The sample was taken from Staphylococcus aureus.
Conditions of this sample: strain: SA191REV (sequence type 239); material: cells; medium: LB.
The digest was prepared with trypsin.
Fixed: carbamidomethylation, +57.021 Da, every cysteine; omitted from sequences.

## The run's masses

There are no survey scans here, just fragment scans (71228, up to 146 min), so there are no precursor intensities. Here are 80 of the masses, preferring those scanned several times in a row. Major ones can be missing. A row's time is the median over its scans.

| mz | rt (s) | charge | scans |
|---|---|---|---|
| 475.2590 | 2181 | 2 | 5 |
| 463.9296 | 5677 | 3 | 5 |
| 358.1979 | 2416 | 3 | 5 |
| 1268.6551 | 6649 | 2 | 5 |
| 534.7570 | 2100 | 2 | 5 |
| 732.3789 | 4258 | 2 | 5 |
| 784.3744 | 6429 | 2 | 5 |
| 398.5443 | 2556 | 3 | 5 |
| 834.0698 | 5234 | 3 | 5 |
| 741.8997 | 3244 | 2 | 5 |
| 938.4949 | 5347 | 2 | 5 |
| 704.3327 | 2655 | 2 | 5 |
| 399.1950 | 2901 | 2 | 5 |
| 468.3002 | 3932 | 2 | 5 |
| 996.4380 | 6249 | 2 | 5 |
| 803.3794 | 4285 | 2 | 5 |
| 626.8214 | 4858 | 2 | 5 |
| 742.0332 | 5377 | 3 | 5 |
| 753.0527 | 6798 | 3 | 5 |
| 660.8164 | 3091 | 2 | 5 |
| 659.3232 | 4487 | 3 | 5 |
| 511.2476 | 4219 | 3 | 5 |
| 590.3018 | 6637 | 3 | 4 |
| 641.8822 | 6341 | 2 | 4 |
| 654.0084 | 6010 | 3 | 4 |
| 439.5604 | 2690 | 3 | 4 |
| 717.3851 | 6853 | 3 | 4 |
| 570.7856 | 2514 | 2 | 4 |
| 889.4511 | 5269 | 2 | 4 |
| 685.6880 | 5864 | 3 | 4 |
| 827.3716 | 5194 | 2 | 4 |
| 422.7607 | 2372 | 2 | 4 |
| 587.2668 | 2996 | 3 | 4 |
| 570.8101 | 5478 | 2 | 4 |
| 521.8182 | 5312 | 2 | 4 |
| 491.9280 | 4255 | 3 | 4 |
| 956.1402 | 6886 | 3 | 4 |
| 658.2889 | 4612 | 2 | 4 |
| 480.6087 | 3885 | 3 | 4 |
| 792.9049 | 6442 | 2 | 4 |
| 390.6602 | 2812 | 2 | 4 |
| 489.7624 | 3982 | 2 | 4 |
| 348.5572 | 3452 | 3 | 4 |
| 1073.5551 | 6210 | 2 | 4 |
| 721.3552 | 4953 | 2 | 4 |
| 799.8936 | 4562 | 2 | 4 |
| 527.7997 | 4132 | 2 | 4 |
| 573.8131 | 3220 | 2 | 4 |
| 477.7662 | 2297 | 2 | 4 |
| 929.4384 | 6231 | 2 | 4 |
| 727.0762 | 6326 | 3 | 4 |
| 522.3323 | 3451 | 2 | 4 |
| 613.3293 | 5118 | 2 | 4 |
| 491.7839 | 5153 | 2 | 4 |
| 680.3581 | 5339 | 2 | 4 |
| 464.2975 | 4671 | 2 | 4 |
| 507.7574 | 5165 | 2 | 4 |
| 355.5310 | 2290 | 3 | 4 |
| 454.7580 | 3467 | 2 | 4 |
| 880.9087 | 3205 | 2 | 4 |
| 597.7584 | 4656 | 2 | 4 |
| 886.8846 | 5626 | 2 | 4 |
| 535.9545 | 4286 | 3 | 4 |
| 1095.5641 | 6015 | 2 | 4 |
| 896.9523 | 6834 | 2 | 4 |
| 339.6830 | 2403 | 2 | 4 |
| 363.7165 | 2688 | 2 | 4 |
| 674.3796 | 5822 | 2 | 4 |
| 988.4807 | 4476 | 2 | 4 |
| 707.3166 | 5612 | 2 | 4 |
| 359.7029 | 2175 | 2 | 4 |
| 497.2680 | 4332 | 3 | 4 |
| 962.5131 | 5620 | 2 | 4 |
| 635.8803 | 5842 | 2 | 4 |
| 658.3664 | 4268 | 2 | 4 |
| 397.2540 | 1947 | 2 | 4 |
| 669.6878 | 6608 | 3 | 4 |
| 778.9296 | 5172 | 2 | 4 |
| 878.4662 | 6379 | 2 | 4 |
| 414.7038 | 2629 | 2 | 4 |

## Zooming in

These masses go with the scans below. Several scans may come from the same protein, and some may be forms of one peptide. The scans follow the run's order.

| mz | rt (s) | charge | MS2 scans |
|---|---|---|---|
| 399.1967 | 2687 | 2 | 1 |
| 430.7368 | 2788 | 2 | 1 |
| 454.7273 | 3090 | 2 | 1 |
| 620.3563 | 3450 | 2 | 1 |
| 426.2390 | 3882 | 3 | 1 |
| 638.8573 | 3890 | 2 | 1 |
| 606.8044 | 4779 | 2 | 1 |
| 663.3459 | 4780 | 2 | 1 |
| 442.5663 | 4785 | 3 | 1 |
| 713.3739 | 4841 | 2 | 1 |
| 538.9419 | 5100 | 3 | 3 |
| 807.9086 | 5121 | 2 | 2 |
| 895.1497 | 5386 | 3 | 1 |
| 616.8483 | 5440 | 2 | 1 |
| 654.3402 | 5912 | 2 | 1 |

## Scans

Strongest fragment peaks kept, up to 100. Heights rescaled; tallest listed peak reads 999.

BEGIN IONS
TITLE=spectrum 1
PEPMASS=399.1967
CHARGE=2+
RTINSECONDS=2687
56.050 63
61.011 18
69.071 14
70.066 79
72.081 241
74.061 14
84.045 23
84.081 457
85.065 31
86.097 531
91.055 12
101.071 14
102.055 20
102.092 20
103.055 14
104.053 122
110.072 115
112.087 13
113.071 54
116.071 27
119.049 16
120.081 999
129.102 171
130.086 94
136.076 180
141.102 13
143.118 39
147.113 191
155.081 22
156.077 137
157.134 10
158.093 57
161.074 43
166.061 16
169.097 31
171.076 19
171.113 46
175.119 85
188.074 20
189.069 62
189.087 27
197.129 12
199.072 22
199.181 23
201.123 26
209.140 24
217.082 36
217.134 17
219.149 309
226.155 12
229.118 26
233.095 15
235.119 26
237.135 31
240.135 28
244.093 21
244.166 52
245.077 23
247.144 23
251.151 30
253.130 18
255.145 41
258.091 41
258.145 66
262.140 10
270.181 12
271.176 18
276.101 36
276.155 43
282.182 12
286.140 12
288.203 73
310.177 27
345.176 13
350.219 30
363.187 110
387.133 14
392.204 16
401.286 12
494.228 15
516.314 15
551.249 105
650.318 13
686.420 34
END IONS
Fragment matches: 147.113 y1 +K, 276.155 y2 +E, 363.187 y3 +S, 494.228 y4 +M, 551.249 y5 +G, 650.318 y6 +V, 247.144 b2 +FV, 129.102 y1-H2O, 130.086 y1-NH3, 258.145 y2-H2O, 345.176 y3-H2O, 219.149 a2, 161.074 internal-GM-CO, 189.069 internal-GM, 189.087 internal-SE-CO, 199.072 internal-SE-H2O, 217.082 internal-SE, 258.091 internal-GMS-H2O, 276.101 internal-GMS, 72.081 immonium V, 84.045 immonium E-H2O, 84.081 immonium K-NH3, 102.055 immonium E, 104.053 immonium M, 120.081 immonium F
Proposed peptide: FVGMSEK [0.99]
From: Signal recognition particle protein (ffh, A0AA40JKP8)

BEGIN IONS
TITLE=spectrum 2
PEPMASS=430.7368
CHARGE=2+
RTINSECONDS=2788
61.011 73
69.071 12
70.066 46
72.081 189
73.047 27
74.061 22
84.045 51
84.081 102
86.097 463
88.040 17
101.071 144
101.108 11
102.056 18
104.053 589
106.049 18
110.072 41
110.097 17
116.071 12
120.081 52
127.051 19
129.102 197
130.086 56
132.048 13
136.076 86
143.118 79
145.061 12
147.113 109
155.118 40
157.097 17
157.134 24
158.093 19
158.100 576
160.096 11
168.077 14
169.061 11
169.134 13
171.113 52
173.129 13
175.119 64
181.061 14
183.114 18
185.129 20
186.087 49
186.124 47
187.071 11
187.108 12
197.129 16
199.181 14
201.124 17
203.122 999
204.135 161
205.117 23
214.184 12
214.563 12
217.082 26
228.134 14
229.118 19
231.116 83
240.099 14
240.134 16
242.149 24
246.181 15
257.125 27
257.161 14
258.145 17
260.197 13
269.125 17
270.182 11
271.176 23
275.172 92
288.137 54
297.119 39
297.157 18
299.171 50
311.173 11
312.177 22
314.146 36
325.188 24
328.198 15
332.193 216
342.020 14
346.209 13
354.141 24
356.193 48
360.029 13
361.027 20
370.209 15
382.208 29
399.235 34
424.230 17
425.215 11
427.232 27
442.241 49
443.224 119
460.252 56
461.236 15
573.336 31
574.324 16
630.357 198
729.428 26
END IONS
Fragment matches: 147.113 y1 +K, 204.135 y2 +G, 275.172 y3 +A, 332.193 y4 +G, 460.252 y5 +Q, 573.336 y6 +L, 630.357 y7 +G, 729.428 y8 +V, 231.116 b2 +MV, 288.137 b3 +G, 129.102 y1-H2O, 130.086 y1-NH3, 186.124 y2-H2O, 187.108 y2-NH3, 257.161 y3-H2O, 258.145 y3-NH3, 443.224 y5-NH3, 203.122 a2, 143.118 internal-GL-CO, 157.097 internal-VG, 158.093 internal-QG-CO, 171.113 internal-GL, 186.087 internal-QG, 242.149 internal-LQ, 257.125 internal-QGA, 270.182 internal-VGL, 299.171 internal-GLQ, 314.146 internal-QGAG, 356.193 internal-GLQG, 370.209 internal-LQGA, 72.081 immonium V, 84.045 immonium Q-NH3, 84.081 immonium K-NH3, 86.097 immonium L/I, 101.071 immonium Q, 101.108 immonium K, 104.053 immonium M
Proposed peptide: MVGLQGAGK [0.99]
From: Signal recognition particle protein (ffh, A0AA40JKP8)

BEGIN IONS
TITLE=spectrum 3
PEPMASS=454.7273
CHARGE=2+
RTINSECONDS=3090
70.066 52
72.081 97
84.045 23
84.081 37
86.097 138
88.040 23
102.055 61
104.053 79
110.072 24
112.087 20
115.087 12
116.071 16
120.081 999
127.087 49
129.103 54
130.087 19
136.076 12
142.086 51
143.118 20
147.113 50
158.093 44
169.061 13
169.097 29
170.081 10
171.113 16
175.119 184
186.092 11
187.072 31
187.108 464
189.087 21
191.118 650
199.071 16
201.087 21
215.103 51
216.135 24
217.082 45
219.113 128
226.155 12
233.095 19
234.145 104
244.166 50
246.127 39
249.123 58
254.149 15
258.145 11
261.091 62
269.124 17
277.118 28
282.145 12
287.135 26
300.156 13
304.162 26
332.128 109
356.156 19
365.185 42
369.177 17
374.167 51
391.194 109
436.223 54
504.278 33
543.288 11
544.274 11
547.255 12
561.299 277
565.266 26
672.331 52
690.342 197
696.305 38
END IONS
Fragment matches: 175.119 y1 +R, 304.162 y2 +E, 391.194 y3 +S, 504.278 y4 +L, 561.299 y5 +G, 690.342 y6 +E, 219.113 b2 +AF, 158.093 y1-NH3, 287.135 y2-NH3, 374.167 y3-NH3, 543.288 y5-H2O, 544.274 y5-NH3, 672.331 y6-H2O, 191.118 a2, 143.118 internal-GL-CO, 169.061 internal-EG-H2O, 171.113 internal-GL, 187.072 internal-EG, 189.087 internal-SE-CO, 199.071 internal-SE-H2O, 217.082 internal-SE, 249.123 internal-FE-CO, 258.145 internal-GLS, 277.118 internal-FE, 282.145 internal-EGL-H2O, 300.156 internal-EGL, 84.045 immonium E-H2O, 86.097 immonium L/I, 102.055 immonium E, 112.087 immonium R-NH3, 120.081 immonium F
Proposed peptide: AFEGLSER [0.99]
From: Signal recognition particle protein (ffh, A0AA40JKP8)

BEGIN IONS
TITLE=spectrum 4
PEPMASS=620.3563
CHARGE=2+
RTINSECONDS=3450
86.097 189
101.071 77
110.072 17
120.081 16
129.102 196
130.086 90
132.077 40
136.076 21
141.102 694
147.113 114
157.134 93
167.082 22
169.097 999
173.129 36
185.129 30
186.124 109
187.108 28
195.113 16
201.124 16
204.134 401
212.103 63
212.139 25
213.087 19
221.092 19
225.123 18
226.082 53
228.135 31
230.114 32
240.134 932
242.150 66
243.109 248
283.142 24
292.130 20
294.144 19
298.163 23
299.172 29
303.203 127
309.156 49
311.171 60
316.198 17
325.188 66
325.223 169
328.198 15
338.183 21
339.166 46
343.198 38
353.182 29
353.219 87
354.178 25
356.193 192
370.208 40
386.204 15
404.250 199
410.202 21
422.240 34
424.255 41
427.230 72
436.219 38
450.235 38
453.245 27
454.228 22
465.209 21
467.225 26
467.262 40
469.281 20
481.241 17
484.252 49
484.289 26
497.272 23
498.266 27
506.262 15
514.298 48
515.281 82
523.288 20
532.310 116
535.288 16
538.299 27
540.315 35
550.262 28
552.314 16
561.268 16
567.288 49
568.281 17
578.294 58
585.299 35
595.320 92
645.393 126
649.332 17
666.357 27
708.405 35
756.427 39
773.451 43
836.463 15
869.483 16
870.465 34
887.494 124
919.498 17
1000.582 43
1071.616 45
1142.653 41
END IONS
Fragment matches: 147.113 y1 +K, 204.134 y2 +G, 303.203 y3 +V, 404.250 y4 +T, 532.310 y5 +Q, 645.393 y6 +L, 773.451 y7 +Q, 887.494 y8 +N, 1000.582 y9 +I, 1071.616 y10 +A, 1142.653 y11 +A, 169.097 b2 +PA, 240.134 b3 +A, 353.219 b4 +I, 467.262 b5 +N, 595.320 b6 +Q, 708.405 b7 +L, 836.463 b8 +Q, 129.102 y1-H2O, 130.086 y1-NH3, 186.124 y2-H2O, 187.108 y2-NH3, 514.298 y5-H2O, 515.281 y5-NH3, 756.427 y7-NH3, 869.483 y8-H2O, 870.465 y8-NH3, 450.235 b5-NH3, 578.294 b6-NH3, 919.498 b9-H2O, 141.102 a2, 212.139 a3, 325.223 a4, 157.134 internal-AI-CO, 173.129 internal-TV-CO, 185.129 internal-AI, 201.124 internal-TV, 212.103 internal-QT-H2O, 228.135 internal-IN, 230.114 internal-QT, 242.150 internal-QL, 243.109 internal-NQ, 299.172 internal-AIN, 325.188 internal-LQT-H2O, 343.198 internal-LQT, 356.193 internal-INQ, 370.208 internal-QLQ, 386.204 internal-QTVG, 427.230 internal-AINQ, 484.252 internal-NQLQ, 86.097 immonium L/I, 101.071 immonium Q
Proposed peptide: PAAINQLQTVGK [0.99]
From: Signal recognition particle protein (ffh, A0AA40JKP8)

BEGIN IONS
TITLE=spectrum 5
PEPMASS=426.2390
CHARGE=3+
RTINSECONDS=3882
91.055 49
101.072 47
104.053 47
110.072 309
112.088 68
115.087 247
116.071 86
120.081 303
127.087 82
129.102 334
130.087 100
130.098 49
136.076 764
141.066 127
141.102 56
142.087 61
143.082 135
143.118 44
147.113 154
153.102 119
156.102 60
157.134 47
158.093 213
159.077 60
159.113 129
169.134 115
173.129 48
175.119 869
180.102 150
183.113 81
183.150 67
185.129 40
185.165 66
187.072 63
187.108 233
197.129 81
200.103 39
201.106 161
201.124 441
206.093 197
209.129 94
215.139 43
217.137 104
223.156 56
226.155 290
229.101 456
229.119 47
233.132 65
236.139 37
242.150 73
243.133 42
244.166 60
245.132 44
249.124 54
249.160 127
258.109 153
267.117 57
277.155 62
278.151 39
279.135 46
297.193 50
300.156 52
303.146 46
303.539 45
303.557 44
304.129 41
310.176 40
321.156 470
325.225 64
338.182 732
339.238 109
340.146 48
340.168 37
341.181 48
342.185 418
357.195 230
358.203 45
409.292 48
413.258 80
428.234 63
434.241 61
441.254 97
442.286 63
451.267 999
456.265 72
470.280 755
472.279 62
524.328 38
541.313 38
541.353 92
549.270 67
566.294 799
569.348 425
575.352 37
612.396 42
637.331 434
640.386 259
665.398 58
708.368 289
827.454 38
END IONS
Fragment matches: 175.119 y1 +R, 338.182 y2 +Y, 451.267 y3 +I, 566.294 y4 +D, 637.331 y5 +A, 708.368 y6 +A, 226.155 b2 +KP, 357.195 b3 +M, 470.280 b4 +L, 569.348 b5 +V, 640.386 b6 +A, 158.093 y1-NH3, 321.156 y2-NH3, 434.241 y3-NH3, 549.270 y4-NH3, 209.129 b2-NH3, 340.168 b3-NH3, 442.286 a4, 541.353 a5, 115.087 internal-AA-CO, 143.082 internal-AA, 159.077 internal-AD-CO, 187.072 internal-AD, 201.106 internal-PM-CO, 201.124 internal-DI-CO, 217.137 internal-ML-CO, 229.101 internal-PM, 229.119 internal-DI, 242.150 internal-VAA, 245.132 internal-ML, 249.160 internal-IY-CO, 258.109 internal-AAD, 277.155 internal-IY, 300.156 internal-ADI, 342.185 internal-PML, 441.254 internal-PMLV, 104.053 immonium M, 112.088 immonium R-NH3, 136.076 immonium Y
Proposed peptide: KPMLVAADIYR [0.99]
From: Signal recognition particle protein (ffh, A0AA40JKP8)

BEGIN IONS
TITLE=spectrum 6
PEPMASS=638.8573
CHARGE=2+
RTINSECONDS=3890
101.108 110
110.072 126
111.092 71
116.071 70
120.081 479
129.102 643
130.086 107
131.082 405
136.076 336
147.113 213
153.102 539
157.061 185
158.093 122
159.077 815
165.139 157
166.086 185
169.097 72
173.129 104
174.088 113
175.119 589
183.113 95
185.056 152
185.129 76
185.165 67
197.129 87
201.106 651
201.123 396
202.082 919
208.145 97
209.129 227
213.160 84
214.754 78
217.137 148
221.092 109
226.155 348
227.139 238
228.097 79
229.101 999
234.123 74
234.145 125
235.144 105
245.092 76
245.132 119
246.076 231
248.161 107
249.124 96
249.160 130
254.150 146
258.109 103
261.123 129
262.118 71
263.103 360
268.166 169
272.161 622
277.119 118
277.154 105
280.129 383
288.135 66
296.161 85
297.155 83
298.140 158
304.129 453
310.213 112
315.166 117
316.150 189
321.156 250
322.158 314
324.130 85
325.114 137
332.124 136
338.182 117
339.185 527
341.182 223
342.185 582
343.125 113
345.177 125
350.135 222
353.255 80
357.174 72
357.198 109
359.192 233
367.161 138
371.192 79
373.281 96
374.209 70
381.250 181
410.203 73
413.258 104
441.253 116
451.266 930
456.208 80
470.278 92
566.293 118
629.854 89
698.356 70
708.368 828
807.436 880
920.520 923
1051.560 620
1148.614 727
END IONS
Same neutral mass as scan 5, in a different charge state and at about the same time. Shared peaks include scan 5's b2, b3, b4, y1, y2, y3, y4 and y6.
Fragment matches: 175.119 y1 +R, 338.182 y2 +Y, 451.266 y3 +I, 566.293 y4 +D, 708.368 y6 +AA, 807.436 y7 +V, 920.520 y8 +L, 1051.560 y9 +M, 1148.614 y10 +P, 226.155 b2 +KP, 357.198 b3 +M, 470.278 b4 +L, 158.093 y1-NH3, 321.156 y2-NH3, 208.145 b2-H2O, 209.129 b2-NH3, 339.185 b3-H2O, 101.108 a1, 629.854 prec-H2O++, 258.109 internal-AAD, 342.185 internal-PML, 357.174 internal-VAAD, 371.192 internal-AADI, 441.253 internal-PMLV, 136.076 immonium Y
Proposed peptide: KPMLVAADIYR [0.99]
From: Signal recognition particle protein (ffh, A0AA40JKP8)

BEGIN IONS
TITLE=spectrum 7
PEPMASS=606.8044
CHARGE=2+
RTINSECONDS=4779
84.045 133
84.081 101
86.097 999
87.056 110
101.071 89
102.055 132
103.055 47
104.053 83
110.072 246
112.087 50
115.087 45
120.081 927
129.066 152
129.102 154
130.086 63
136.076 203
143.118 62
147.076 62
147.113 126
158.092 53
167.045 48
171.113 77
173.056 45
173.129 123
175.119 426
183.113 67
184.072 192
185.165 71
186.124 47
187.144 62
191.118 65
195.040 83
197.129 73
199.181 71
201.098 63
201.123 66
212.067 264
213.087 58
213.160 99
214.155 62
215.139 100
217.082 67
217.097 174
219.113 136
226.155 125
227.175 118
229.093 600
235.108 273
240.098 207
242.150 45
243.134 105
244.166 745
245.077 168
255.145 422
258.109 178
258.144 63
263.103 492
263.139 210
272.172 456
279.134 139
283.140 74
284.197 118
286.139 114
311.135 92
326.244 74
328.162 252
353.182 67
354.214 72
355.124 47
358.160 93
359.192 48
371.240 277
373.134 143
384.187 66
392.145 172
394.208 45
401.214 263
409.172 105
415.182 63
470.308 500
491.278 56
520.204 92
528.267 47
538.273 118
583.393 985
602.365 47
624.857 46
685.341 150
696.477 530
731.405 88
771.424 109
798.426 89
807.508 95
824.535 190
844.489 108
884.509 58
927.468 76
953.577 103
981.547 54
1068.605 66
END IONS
Fragment matches: 175.119 y1 +R, 401.214 y3 +PE, 538.273 y4 +H, 685.341 y5 +F, 798.426 y6 +L, 927.468 y7 +E, 173.056 b2 +DG, 286.139 b3 +L, 415.182 b4 +E, 528.267 b5 +L, 158.092 y1-NH3, 384.187 y3-NH3, 258.144 a3, 84.045 immonium E-H2O, 86.097 immonium L/I, 102.055 immonium E, 110.072 immonium H, 112.087 immonium R-NH3, 120.081 immonium F
Proposed peptide: DGLELFHPER [0.90]
From: Signal recognition particle protein (ffh, A0AA40JKP8)

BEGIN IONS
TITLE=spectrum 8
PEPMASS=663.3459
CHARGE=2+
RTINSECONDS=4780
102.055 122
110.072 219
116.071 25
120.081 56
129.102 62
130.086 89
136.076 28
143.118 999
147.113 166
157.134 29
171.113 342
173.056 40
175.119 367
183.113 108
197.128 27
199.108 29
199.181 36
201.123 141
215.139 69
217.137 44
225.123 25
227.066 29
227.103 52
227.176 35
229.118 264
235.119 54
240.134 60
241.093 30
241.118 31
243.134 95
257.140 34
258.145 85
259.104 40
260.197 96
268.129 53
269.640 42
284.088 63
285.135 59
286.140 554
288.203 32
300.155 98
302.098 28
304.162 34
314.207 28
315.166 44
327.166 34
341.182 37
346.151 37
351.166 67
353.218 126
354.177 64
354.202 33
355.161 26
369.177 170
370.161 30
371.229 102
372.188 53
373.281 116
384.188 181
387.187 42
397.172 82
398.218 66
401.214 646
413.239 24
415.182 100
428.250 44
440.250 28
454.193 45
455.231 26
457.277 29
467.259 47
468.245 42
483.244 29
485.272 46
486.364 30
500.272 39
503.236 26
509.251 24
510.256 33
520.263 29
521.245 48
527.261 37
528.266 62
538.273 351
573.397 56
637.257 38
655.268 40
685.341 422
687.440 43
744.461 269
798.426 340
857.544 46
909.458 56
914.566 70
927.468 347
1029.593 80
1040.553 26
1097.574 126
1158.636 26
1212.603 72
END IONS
Relative to scan 7, this peptide measures about 113.08 Da heavier. The peaks in common include scan 7's y1, y3, y4, y5, y6 and y7. Moved by the same mass: scan 7's b2 to 286.140 (b3 here), b4 to 528.266 (b5 here).
Fragment matches: 175.119 y1 +R, 304.162 y2 +E, 401.214 y3 +P, 538.273 y4 +H, 685.341 y5 +F, 798.426 y6 +L, 927.468 y7 +E, 1040.553 y8 +L, 1097.574 y9 +G, 1212.603 y10 +D, 229.118 b2 +LD, 286.140 b3 +G, 528.266 b5 +LE, 384.188 y3-NH3, 520.263 y4-H2O, 521.245 y4-NH3, 909.458 y7-H2O, 455.231 y7-H2O++, 268.129 b3-H2O, 510.256 b5-H2O, 201.123 a2, 258.145 a3, 500.272 a5, 143.118 internal-GL-CO, 171.113 internal-GL, 173.056 internal-DG, 199.108 internal-PE-CO, 215.139 internal-LE-CO, 225.123 internal-LE-H2O, 227.103 internal-PE, 235.119 internal-HP, 243.134 internal-LE, 257.140 internal-FH-CO, 285.135 internal-FH, 300.155 internal-GLE, 398.218 internal-LFH, 413.239 internal-GLEL, 415.182 internal-DGLE, 527.261 internal-ELFH, 102.055 immonium E, 110.072 immonium H, 120.081 immonium F
Proposed peptide: LDGLELFHPER [0.99]
From: Signal recognition particle protein (ffh, A0AA40JKP8)

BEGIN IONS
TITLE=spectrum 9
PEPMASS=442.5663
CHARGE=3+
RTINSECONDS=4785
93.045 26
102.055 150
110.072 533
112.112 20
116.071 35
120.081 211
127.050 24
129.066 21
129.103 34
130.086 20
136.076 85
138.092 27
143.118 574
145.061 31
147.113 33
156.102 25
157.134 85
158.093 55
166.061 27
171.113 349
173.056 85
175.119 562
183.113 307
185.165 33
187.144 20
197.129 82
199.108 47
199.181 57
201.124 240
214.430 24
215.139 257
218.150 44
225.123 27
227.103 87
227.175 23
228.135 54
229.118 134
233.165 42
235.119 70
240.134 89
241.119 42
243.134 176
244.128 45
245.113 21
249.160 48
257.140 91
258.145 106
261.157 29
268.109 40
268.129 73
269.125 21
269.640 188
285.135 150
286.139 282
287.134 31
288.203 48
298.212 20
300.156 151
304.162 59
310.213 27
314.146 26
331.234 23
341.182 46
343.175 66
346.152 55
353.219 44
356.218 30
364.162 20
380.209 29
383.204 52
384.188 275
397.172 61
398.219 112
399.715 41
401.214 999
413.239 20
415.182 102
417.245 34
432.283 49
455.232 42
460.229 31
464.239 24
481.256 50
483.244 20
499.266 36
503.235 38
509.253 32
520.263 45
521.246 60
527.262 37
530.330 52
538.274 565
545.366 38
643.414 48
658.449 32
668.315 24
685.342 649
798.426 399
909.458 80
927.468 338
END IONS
The same neutral mass as scan 8, in a different charge state and at about the same time. The peaks in common include that scan's b3, y1, y2, y3, y4, y5, y6 and y7.
Fragment matches: 175.119 y1 +R, 304.162 y2 +E, 401.214 y3 +P, 538.274 y4 +H, 269.640 y4++, 685.342 y5 +F, 343.175 y5++, 798.426 y6 +L, 399.715 y6++, 927.468 y7 +E, 464.239 y7++, 229.118 b2 +LD, 286.139 b3 +G, 158.093 y1-NH3, 287.134 y2-NH3, 383.204 y3-H2O, 384.188 y3-NH3, 520.263 y4-H2O, 521.246 y4-NH3, 668.315 y5-NH3, 909.458 y7-H2O, 455.232 y7-H2O++, 268.129 b3-H2O, 201.124 a2, 258.145 a3, 143.118 internal-GL-CO, 145.061 internal-DG-CO, 171.113 internal-GL, 173.056 internal-DG, 199.108 internal-PE-CO, 215.139 internal-LE-CO, 225.123 internal-LE-H2O, 227.103 internal-PE, 233.165 internal-LF-CO, 235.119 internal-HP, 243.134 internal-LE, 257.140 internal-FH-CO, 261.157 internal-LF, 285.135 internal-FH, 300.156 internal-GLE, 346.152 internal-HPE-H2O, 356.218 internal-LEL, 364.162 internal-HPE, 398.219 internal-LFH, 413.239 internal-GLEL, 415.182 internal-DGLE, 527.262 internal-ELFH, 102.055 immonium E, 110.072 immonium H, 120.081 immonium F
Proposed peptide: LDGLELFHPER [0.99]
From: Signal recognition particle protein (ffh, A0AA40JKP8)
Probably mixed in: GGLLITLAK (2+), giving 147.113 y1, 218.150 y2, 228.135 b3, 331.234 y3, 432.283 y4, 545.366 y5, 658.449 y6

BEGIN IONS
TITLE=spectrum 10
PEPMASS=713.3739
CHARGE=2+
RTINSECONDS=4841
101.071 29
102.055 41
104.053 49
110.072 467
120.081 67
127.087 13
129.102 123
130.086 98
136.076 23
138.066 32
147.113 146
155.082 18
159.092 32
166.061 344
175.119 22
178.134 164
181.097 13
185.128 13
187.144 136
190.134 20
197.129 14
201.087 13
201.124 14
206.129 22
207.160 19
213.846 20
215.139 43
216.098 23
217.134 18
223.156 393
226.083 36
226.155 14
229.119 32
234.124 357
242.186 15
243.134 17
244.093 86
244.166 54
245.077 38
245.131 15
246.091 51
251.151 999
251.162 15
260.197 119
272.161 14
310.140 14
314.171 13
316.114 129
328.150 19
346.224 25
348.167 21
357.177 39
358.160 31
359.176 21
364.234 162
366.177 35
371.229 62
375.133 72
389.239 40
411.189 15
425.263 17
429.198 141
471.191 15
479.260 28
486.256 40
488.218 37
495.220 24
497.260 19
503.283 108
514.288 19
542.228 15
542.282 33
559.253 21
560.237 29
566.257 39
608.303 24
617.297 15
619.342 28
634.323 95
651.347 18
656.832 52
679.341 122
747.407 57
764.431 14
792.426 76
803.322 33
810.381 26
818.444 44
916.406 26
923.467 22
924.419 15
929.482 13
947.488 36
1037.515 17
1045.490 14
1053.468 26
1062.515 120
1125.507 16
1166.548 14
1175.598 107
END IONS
Fragment matches: 147.113 y1 +K, 260.197 y2 +L, 389.239 y3 +E, 503.283 y4 +N, 634.323 y5 +M, 747.407 y6 +L, 818.444 y7 +A, 947.488 y8 +E, 1062.515 y9 +D, 1175.598 y10 +I, 656.832 y11++ +H, 251.151 b2 +LH, 364.234 b3 +I, 479.260 b4 +D, 608.303 b5 +E, 679.341 b6 +A, 792.426 b7 +L, 923.467 b8 +M, 1037.515 b9 +N, 1166.548 b10 +E, 129.102 y1-H2O, 130.086 y1-NH3, 242.186 y2-H2O, 371.229 y3-H2O, 486.256 y4-NH3, 617.297 y5-NH3, 929.482 y8-H2O, 1045.490 y9-NH3, 346.224 b3-H2O, 223.156 a2, 651.347 a6, 764.431 a7, 185.128 internal-AL, 201.087 internal-EA, 201.124 internal-ID-CO, 215.139 internal-EL-CO, 216.098 internal-NE-CO, 226.083 internal-NE-H2O, 229.119 internal-ID, 243.134 internal-EL, 244.093 internal-NE, 245.077 internal-DE, 245.131 internal-LM, 246.091 internal-MN, 314.171 internal-EAL, 316.114 internal-DEA, 357.177 internal-NEL, 358.160 internal-IDE, 359.176 internal-LMN, 366.177 internal-HID, 375.133 internal-MNE, 429.198 internal-IDEA, 488.218 internal-LMNE, 495.220 internal-HIDE, 102.055 immonium E, 104.053 immonium M, 110.072 immonium H
Proposed peptide: LHIDEALMNELK [0.99]
From: Signal recognition particle protein (ffh, A0AA40JKP8)

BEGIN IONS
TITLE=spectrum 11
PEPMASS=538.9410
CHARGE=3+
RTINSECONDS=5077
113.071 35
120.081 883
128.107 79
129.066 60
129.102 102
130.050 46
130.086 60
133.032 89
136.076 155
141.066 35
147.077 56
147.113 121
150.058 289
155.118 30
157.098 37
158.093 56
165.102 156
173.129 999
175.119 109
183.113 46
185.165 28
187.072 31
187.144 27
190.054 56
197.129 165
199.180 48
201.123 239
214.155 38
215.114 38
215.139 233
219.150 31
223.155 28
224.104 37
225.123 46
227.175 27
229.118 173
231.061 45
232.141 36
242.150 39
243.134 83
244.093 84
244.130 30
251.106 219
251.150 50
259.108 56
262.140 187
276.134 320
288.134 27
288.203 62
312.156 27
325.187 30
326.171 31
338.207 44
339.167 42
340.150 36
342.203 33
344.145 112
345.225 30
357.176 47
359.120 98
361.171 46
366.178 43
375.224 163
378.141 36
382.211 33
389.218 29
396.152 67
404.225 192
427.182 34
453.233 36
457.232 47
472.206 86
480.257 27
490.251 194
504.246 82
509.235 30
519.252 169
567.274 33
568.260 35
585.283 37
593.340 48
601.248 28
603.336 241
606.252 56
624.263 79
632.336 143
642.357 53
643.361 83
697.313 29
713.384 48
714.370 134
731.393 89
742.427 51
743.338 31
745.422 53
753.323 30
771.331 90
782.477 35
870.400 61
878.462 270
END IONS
Fragment matches: 175.119 y1 +R, 232.141 y2 +G, 404.225 y4 +TA, 519.252 y5 +D, 632.336 y6 +I, 745.422 y7 +I, 396.152 b3 +EEH, 509.235 b4 +L, 624.263 b5 +D, 771.331 b6 +F, 870.400 b7 +V, 158.093 y1-NH3, 215.114 y2-NH3, 378.141 b3-H2O, 606.252 b5-H2O, 753.323 b6-H2O, 743.338 a6, 342.203 internal-IID, 366.178 internal-HLD, 120.081 immonium F
Proposed peptide: EEHLDFVIIDTAGR [0.99]
From: Signal recognition particle protein (ffh, A0AA40JKP8)

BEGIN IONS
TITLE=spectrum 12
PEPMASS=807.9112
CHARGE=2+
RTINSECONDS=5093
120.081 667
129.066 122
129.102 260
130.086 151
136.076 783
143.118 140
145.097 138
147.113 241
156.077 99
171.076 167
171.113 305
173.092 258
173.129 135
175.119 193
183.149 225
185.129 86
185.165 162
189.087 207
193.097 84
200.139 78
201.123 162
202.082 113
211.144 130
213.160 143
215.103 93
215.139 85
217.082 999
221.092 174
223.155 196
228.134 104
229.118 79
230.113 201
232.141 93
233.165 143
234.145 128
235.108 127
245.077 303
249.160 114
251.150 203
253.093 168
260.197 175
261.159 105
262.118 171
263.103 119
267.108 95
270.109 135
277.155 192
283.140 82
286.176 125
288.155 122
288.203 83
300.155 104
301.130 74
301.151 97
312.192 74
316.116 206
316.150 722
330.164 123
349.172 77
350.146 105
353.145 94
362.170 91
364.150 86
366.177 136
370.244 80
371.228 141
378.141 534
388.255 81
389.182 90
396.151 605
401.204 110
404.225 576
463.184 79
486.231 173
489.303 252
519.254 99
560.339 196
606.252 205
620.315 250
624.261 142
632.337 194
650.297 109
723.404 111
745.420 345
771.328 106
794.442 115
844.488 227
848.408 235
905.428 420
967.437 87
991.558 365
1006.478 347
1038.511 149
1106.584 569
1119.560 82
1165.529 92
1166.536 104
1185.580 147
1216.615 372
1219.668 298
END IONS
Same neutral mass as scan 11, in a different charge state and at about the same time. Recurring here: scan 11's b5, b6, y1, y2, y4, y5, y6 and y7.
Fragment matches: 175.119 y1 +R, 232.141 y2 +G, 404.225 y4 +TA, 519.254 y5 +D, 632.337 y6 +I, 745.420 y7 +I, 844.488 y8 +V, 991.558 y9 +F, 1106.584 y10 +D, 1219.668 y11 +L, 396.151 b3 +EEH, 624.261 b5 +LD, 771.328 b6 +F, 378.141 b3-H2O, 606.252 b5-H2O, 230.113 internal-TAG, 330.164 internal-IDT, 362.170 internal-DFV, 366.177 internal-HLD, 401.204 internal-IDTA, 120.081 immonium F
Proposed peptide: EEHLDFVIIDTAGR [0.99]
From: Signal recognition particle protein (ffh, A0AA40JKP8)
Probably mixed in: TDVLFDEAYATQIK (2+), giving 147.113 y1, 217.082 b2, 260.197 y2, 316.150 b3, 388.255 y3, 489.303 y4, 560.339 y5, 723.404 y6, 794.442 y7, 1038.511 y9, 1185.580 y10

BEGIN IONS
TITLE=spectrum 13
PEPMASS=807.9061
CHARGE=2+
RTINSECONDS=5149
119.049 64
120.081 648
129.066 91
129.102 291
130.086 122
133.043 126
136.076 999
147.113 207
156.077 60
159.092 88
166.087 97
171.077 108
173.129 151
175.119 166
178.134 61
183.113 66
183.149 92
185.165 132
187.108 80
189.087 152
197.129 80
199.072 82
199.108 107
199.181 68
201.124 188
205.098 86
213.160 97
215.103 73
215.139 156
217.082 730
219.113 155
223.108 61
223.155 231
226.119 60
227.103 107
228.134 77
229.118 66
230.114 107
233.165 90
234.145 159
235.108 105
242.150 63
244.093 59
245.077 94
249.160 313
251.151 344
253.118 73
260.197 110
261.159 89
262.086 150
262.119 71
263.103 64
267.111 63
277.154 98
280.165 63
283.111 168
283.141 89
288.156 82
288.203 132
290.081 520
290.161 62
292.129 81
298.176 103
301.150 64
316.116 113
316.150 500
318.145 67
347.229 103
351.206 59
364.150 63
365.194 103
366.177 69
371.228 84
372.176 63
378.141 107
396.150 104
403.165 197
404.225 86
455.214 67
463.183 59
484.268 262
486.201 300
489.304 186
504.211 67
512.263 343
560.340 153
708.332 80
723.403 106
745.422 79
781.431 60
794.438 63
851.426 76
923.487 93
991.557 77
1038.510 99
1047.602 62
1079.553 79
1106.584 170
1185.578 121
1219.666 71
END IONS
Fragment matches: 147.113 y1 +K, 260.197 y2 +I, 489.304 y4 +TQ, 560.340 y5 +A, 723.403 y6 +Y, 794.438 y7 +A, 923.487 y8 +E, 1038.510 y9 +D, 1185.578 y10 +F, 217.082 b2 +TD, 316.150 b3 +V, 129.102 y1-H2O, 130.086 y1-NH3, 371.228 y3-NH3, 199.072 b2-H2O, 189.087 a2, 288.156 a3, 283.141 internal-ATQ-H2O, 301.150 internal-ATQ, 316.116 internal-DEA, 364.150 internal-EAY, 463.183 internal-FDEA, 120.081 immonium F, 136.076 immonium Y
Proposed peptide: TDVLFDEAYATQIK selected as M+1 [0.90]
From: CDP-glycerol glycerophosphotransferase family protein (G0Y31_05435, A0A6G4N473)

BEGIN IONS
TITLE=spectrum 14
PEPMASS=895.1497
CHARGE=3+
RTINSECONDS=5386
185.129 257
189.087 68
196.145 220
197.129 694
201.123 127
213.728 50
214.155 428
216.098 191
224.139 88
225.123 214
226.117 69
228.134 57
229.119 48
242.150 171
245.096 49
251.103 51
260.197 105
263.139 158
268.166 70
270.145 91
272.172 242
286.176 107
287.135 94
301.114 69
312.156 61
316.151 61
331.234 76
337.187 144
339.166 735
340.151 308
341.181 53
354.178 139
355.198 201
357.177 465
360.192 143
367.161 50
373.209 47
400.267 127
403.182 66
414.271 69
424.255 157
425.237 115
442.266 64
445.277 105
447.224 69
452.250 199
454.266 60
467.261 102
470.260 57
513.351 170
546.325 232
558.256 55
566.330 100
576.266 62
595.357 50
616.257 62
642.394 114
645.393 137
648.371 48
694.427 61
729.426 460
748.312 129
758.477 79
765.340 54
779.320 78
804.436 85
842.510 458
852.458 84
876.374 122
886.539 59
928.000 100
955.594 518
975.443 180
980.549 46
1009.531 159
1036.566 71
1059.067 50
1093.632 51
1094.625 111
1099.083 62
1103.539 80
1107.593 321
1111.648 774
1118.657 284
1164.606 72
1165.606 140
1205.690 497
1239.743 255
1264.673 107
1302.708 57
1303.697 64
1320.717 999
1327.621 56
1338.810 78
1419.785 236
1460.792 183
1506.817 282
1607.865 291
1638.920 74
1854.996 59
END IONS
Fragment matches: 260.197 y2 +LK, 331.234 y3 +A, 445.277 y4 +N, 546.325 y5 +T, 645.393 y6 +V, 758.477 y7 +I, 886.539 y8 +Q, 1111.648 y10 +PQ, 1239.743 y11 +K, 1338.810 y12 +V, 1638.920 y15 +GDQ, 1854.996 y17 +SE, 928.000 y17++, 1009.531 y18++ +Y, 1059.067 y19++ +V, 1107.593 y20++ +P, 852.458 y23+++ +IDI, 242.150 b2 +QI, 357.177 b3 +D, 470.260 b4 +I, 1093.632 y10-H2O, 1094.625 y10-NH3, 1099.083 y20-NH3++, 224.139 b2-H2O, 225.123 b2-NH3, 339.166 b3-H2O, 340.151 b3-NH3, 452.250 b4-H2O, 648.371 b6-H2O, 1327.621 b12-H2O, 214.155 a2, 442.266 a4, 287.135 internal-TNA, 301.114 internal-GDQ, 354.178 internal-PQQ, 360.192 internal-PVY, 425.237 internal-DIPV, 447.224 internal-PVYS, 467.261 internal-PQQI, 566.330 internal-PQQIV, 576.266 internal-PVYSE
Proposed peptide: QIDIPVYSEGDQVKPQQIVTNALK [0.99]
From: Signal recognition particle protein (ffh, A0AA40JKP8)

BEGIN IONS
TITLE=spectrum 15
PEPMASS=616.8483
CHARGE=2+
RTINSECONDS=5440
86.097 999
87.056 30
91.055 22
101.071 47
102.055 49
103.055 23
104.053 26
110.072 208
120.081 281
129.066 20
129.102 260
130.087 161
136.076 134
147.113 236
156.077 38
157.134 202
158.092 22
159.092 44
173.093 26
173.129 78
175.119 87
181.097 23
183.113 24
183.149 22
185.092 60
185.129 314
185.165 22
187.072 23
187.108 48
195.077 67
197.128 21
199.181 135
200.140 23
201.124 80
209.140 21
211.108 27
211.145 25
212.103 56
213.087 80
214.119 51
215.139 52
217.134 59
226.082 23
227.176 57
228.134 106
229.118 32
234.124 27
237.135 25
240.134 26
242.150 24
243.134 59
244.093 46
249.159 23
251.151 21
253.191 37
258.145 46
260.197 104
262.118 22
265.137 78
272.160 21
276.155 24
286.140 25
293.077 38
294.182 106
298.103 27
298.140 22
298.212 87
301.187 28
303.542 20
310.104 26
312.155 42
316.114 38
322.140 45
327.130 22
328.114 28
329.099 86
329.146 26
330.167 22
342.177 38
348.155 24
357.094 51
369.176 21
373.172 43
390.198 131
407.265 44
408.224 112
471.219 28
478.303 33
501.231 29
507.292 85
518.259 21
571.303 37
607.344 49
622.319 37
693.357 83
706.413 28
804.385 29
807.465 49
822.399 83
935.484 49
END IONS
Fragment matches: 147.113 y1 +K, 294.182 y2 +F, 408.224 y3 +N, 507.292 y4 +V, 622.319 y5 +D, 693.357 y6 +A, 822.399 y7 +E, 935.484 y8 +L, 185.129 b2 +LA, 298.212 b3 +L, 129.102 y1-H2O, 130.087 y1-NH3, 804.385 y7-H2O, 807.465 b8-H2O, 157.134 a2, 187.072 internal-AD, 199.181 internal-LL-CO, 214.119 internal-VN, 215.139 internal-LE-CO, 227.176 internal-LL, 234.124 internal-NF-CO, 243.134 internal-LE, 262.118 internal-NF, 286.140 internal-ADV, 298.103 internal-EAD-H2O, 316.114 internal-EAD, 329.146 internal-DVN, 86.097 immonium L/I, 87.056 immonium N, 102.055 immonium E, 120.081 immonium F
Proposed peptide: LALLEADVNFK [0.99]
From: Signal recognition particle protein (ffh, A0AA40JKP8)
Probably mixed in: NPDVTVEAFLK (2+), giving 212.103 b2, 260.197 y2, 327.130 b3, 407.265 y3, 478.303 y4, 607.344 y5, 706.413 y6

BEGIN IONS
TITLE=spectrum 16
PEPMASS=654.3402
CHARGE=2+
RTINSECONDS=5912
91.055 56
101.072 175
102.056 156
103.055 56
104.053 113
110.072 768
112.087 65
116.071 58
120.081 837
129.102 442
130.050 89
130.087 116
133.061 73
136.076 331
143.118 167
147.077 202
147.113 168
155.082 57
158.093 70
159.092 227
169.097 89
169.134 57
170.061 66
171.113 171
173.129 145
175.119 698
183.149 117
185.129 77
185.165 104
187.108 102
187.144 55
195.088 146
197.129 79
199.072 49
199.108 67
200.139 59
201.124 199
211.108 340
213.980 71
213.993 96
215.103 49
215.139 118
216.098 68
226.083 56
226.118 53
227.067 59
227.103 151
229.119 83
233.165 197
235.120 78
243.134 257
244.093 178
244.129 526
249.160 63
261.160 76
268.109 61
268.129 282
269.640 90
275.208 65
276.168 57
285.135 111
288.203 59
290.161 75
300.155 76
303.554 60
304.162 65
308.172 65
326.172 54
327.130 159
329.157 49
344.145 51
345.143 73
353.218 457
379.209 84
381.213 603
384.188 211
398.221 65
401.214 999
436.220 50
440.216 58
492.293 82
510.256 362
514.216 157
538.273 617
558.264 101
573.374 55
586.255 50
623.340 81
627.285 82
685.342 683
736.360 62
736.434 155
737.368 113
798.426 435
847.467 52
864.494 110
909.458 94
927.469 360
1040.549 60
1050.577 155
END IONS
Relative to scan 9, the neutral mass is about 18.01 Da lighter. Recurring here: scan 9's y1, y2, y3, y4, y5, y6 and y7. Moved by the same mass: scan 9's b2 to 211.108, b3 to 268.129.
Fragment matches: 175.119 y1 +R, 304.162 y2 +E, 401.214 y3 +P, 538.273 y4 +H, 685.342 y5 +F, 798.426 y6 +L, 927.469 y7 +E, 1040.549 y8 +L, 211.108 b2 +LD(-h2o), 268.129 b3 +G, 381.213 b4 +L, 510.256 b5 +E, 623.340 b6 +L, 158.093 y1-NH3, 384.188 y3-NH3, 909.458 y7-H2O, 353.218 a4, 143.118 internal-GL-CO, 171.113 internal-GL, 199.108 internal-PE-CO, 215.139 internal-LE-CO, 227.103 internal-PE, 233.165 internal-LF-CO, 235.120 internal-HP, 243.134 internal-LE, 261.160 internal-LF, 285.135 internal-FH, 300.155 internal-GLE, 398.221 internal-LFH, 102.056 immonium E, 110.072 immonium H, 112.087 immonium R-NH3, 120.081 immonium F
Proposed peptide: LD(-h2o)GLELFHPER [0.85] / something unlisted [0.15]
From: Signal recognition particle protein (ffh, A0AA40JKP8)

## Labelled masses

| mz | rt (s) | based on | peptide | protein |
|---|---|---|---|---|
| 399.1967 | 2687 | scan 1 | FVGMSEK | ffh |
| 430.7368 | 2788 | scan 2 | MVGLQGAGK | ffh |
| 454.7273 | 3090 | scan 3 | AFEGLSER | ffh |
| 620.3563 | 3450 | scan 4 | PAAINQLQTVGK | ffh |
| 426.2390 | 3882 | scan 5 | KPMLVAADIYR | ffh |
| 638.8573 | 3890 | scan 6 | KPMLVAADIYR | ffh |
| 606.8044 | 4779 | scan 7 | DGLELFHPER | ffh |
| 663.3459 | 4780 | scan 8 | LDGLELFHPER | ffh |
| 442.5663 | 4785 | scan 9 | LDGLELFHPER | ffh |
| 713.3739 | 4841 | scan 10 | LHIDEALMNELK | ffh |
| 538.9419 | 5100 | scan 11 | EEHLDFVIIDTAGR | ffh |
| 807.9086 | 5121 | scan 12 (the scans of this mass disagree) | EEHLDFVIIDTAGR | ffh |
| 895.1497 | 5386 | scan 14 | QIDIPVYSEGDQVKPQQIVTNALK | ffh |
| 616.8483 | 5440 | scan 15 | LALLEADVNFK | ffh |
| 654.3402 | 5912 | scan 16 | LD(-h2o)GLELFHPER | ffh |

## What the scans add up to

- Scans 1, 2, 3, 4, 5, 6, 7, 8, 9, 10, 11, 12, 14, 15 and 16: 11 peptides of Signal recognition particle protein (ffh, A0AA40JKP8). These scans cover residues 2-9, 37-47, 106-114, 132-178, 182-207 and 273-290 of its 455 residues.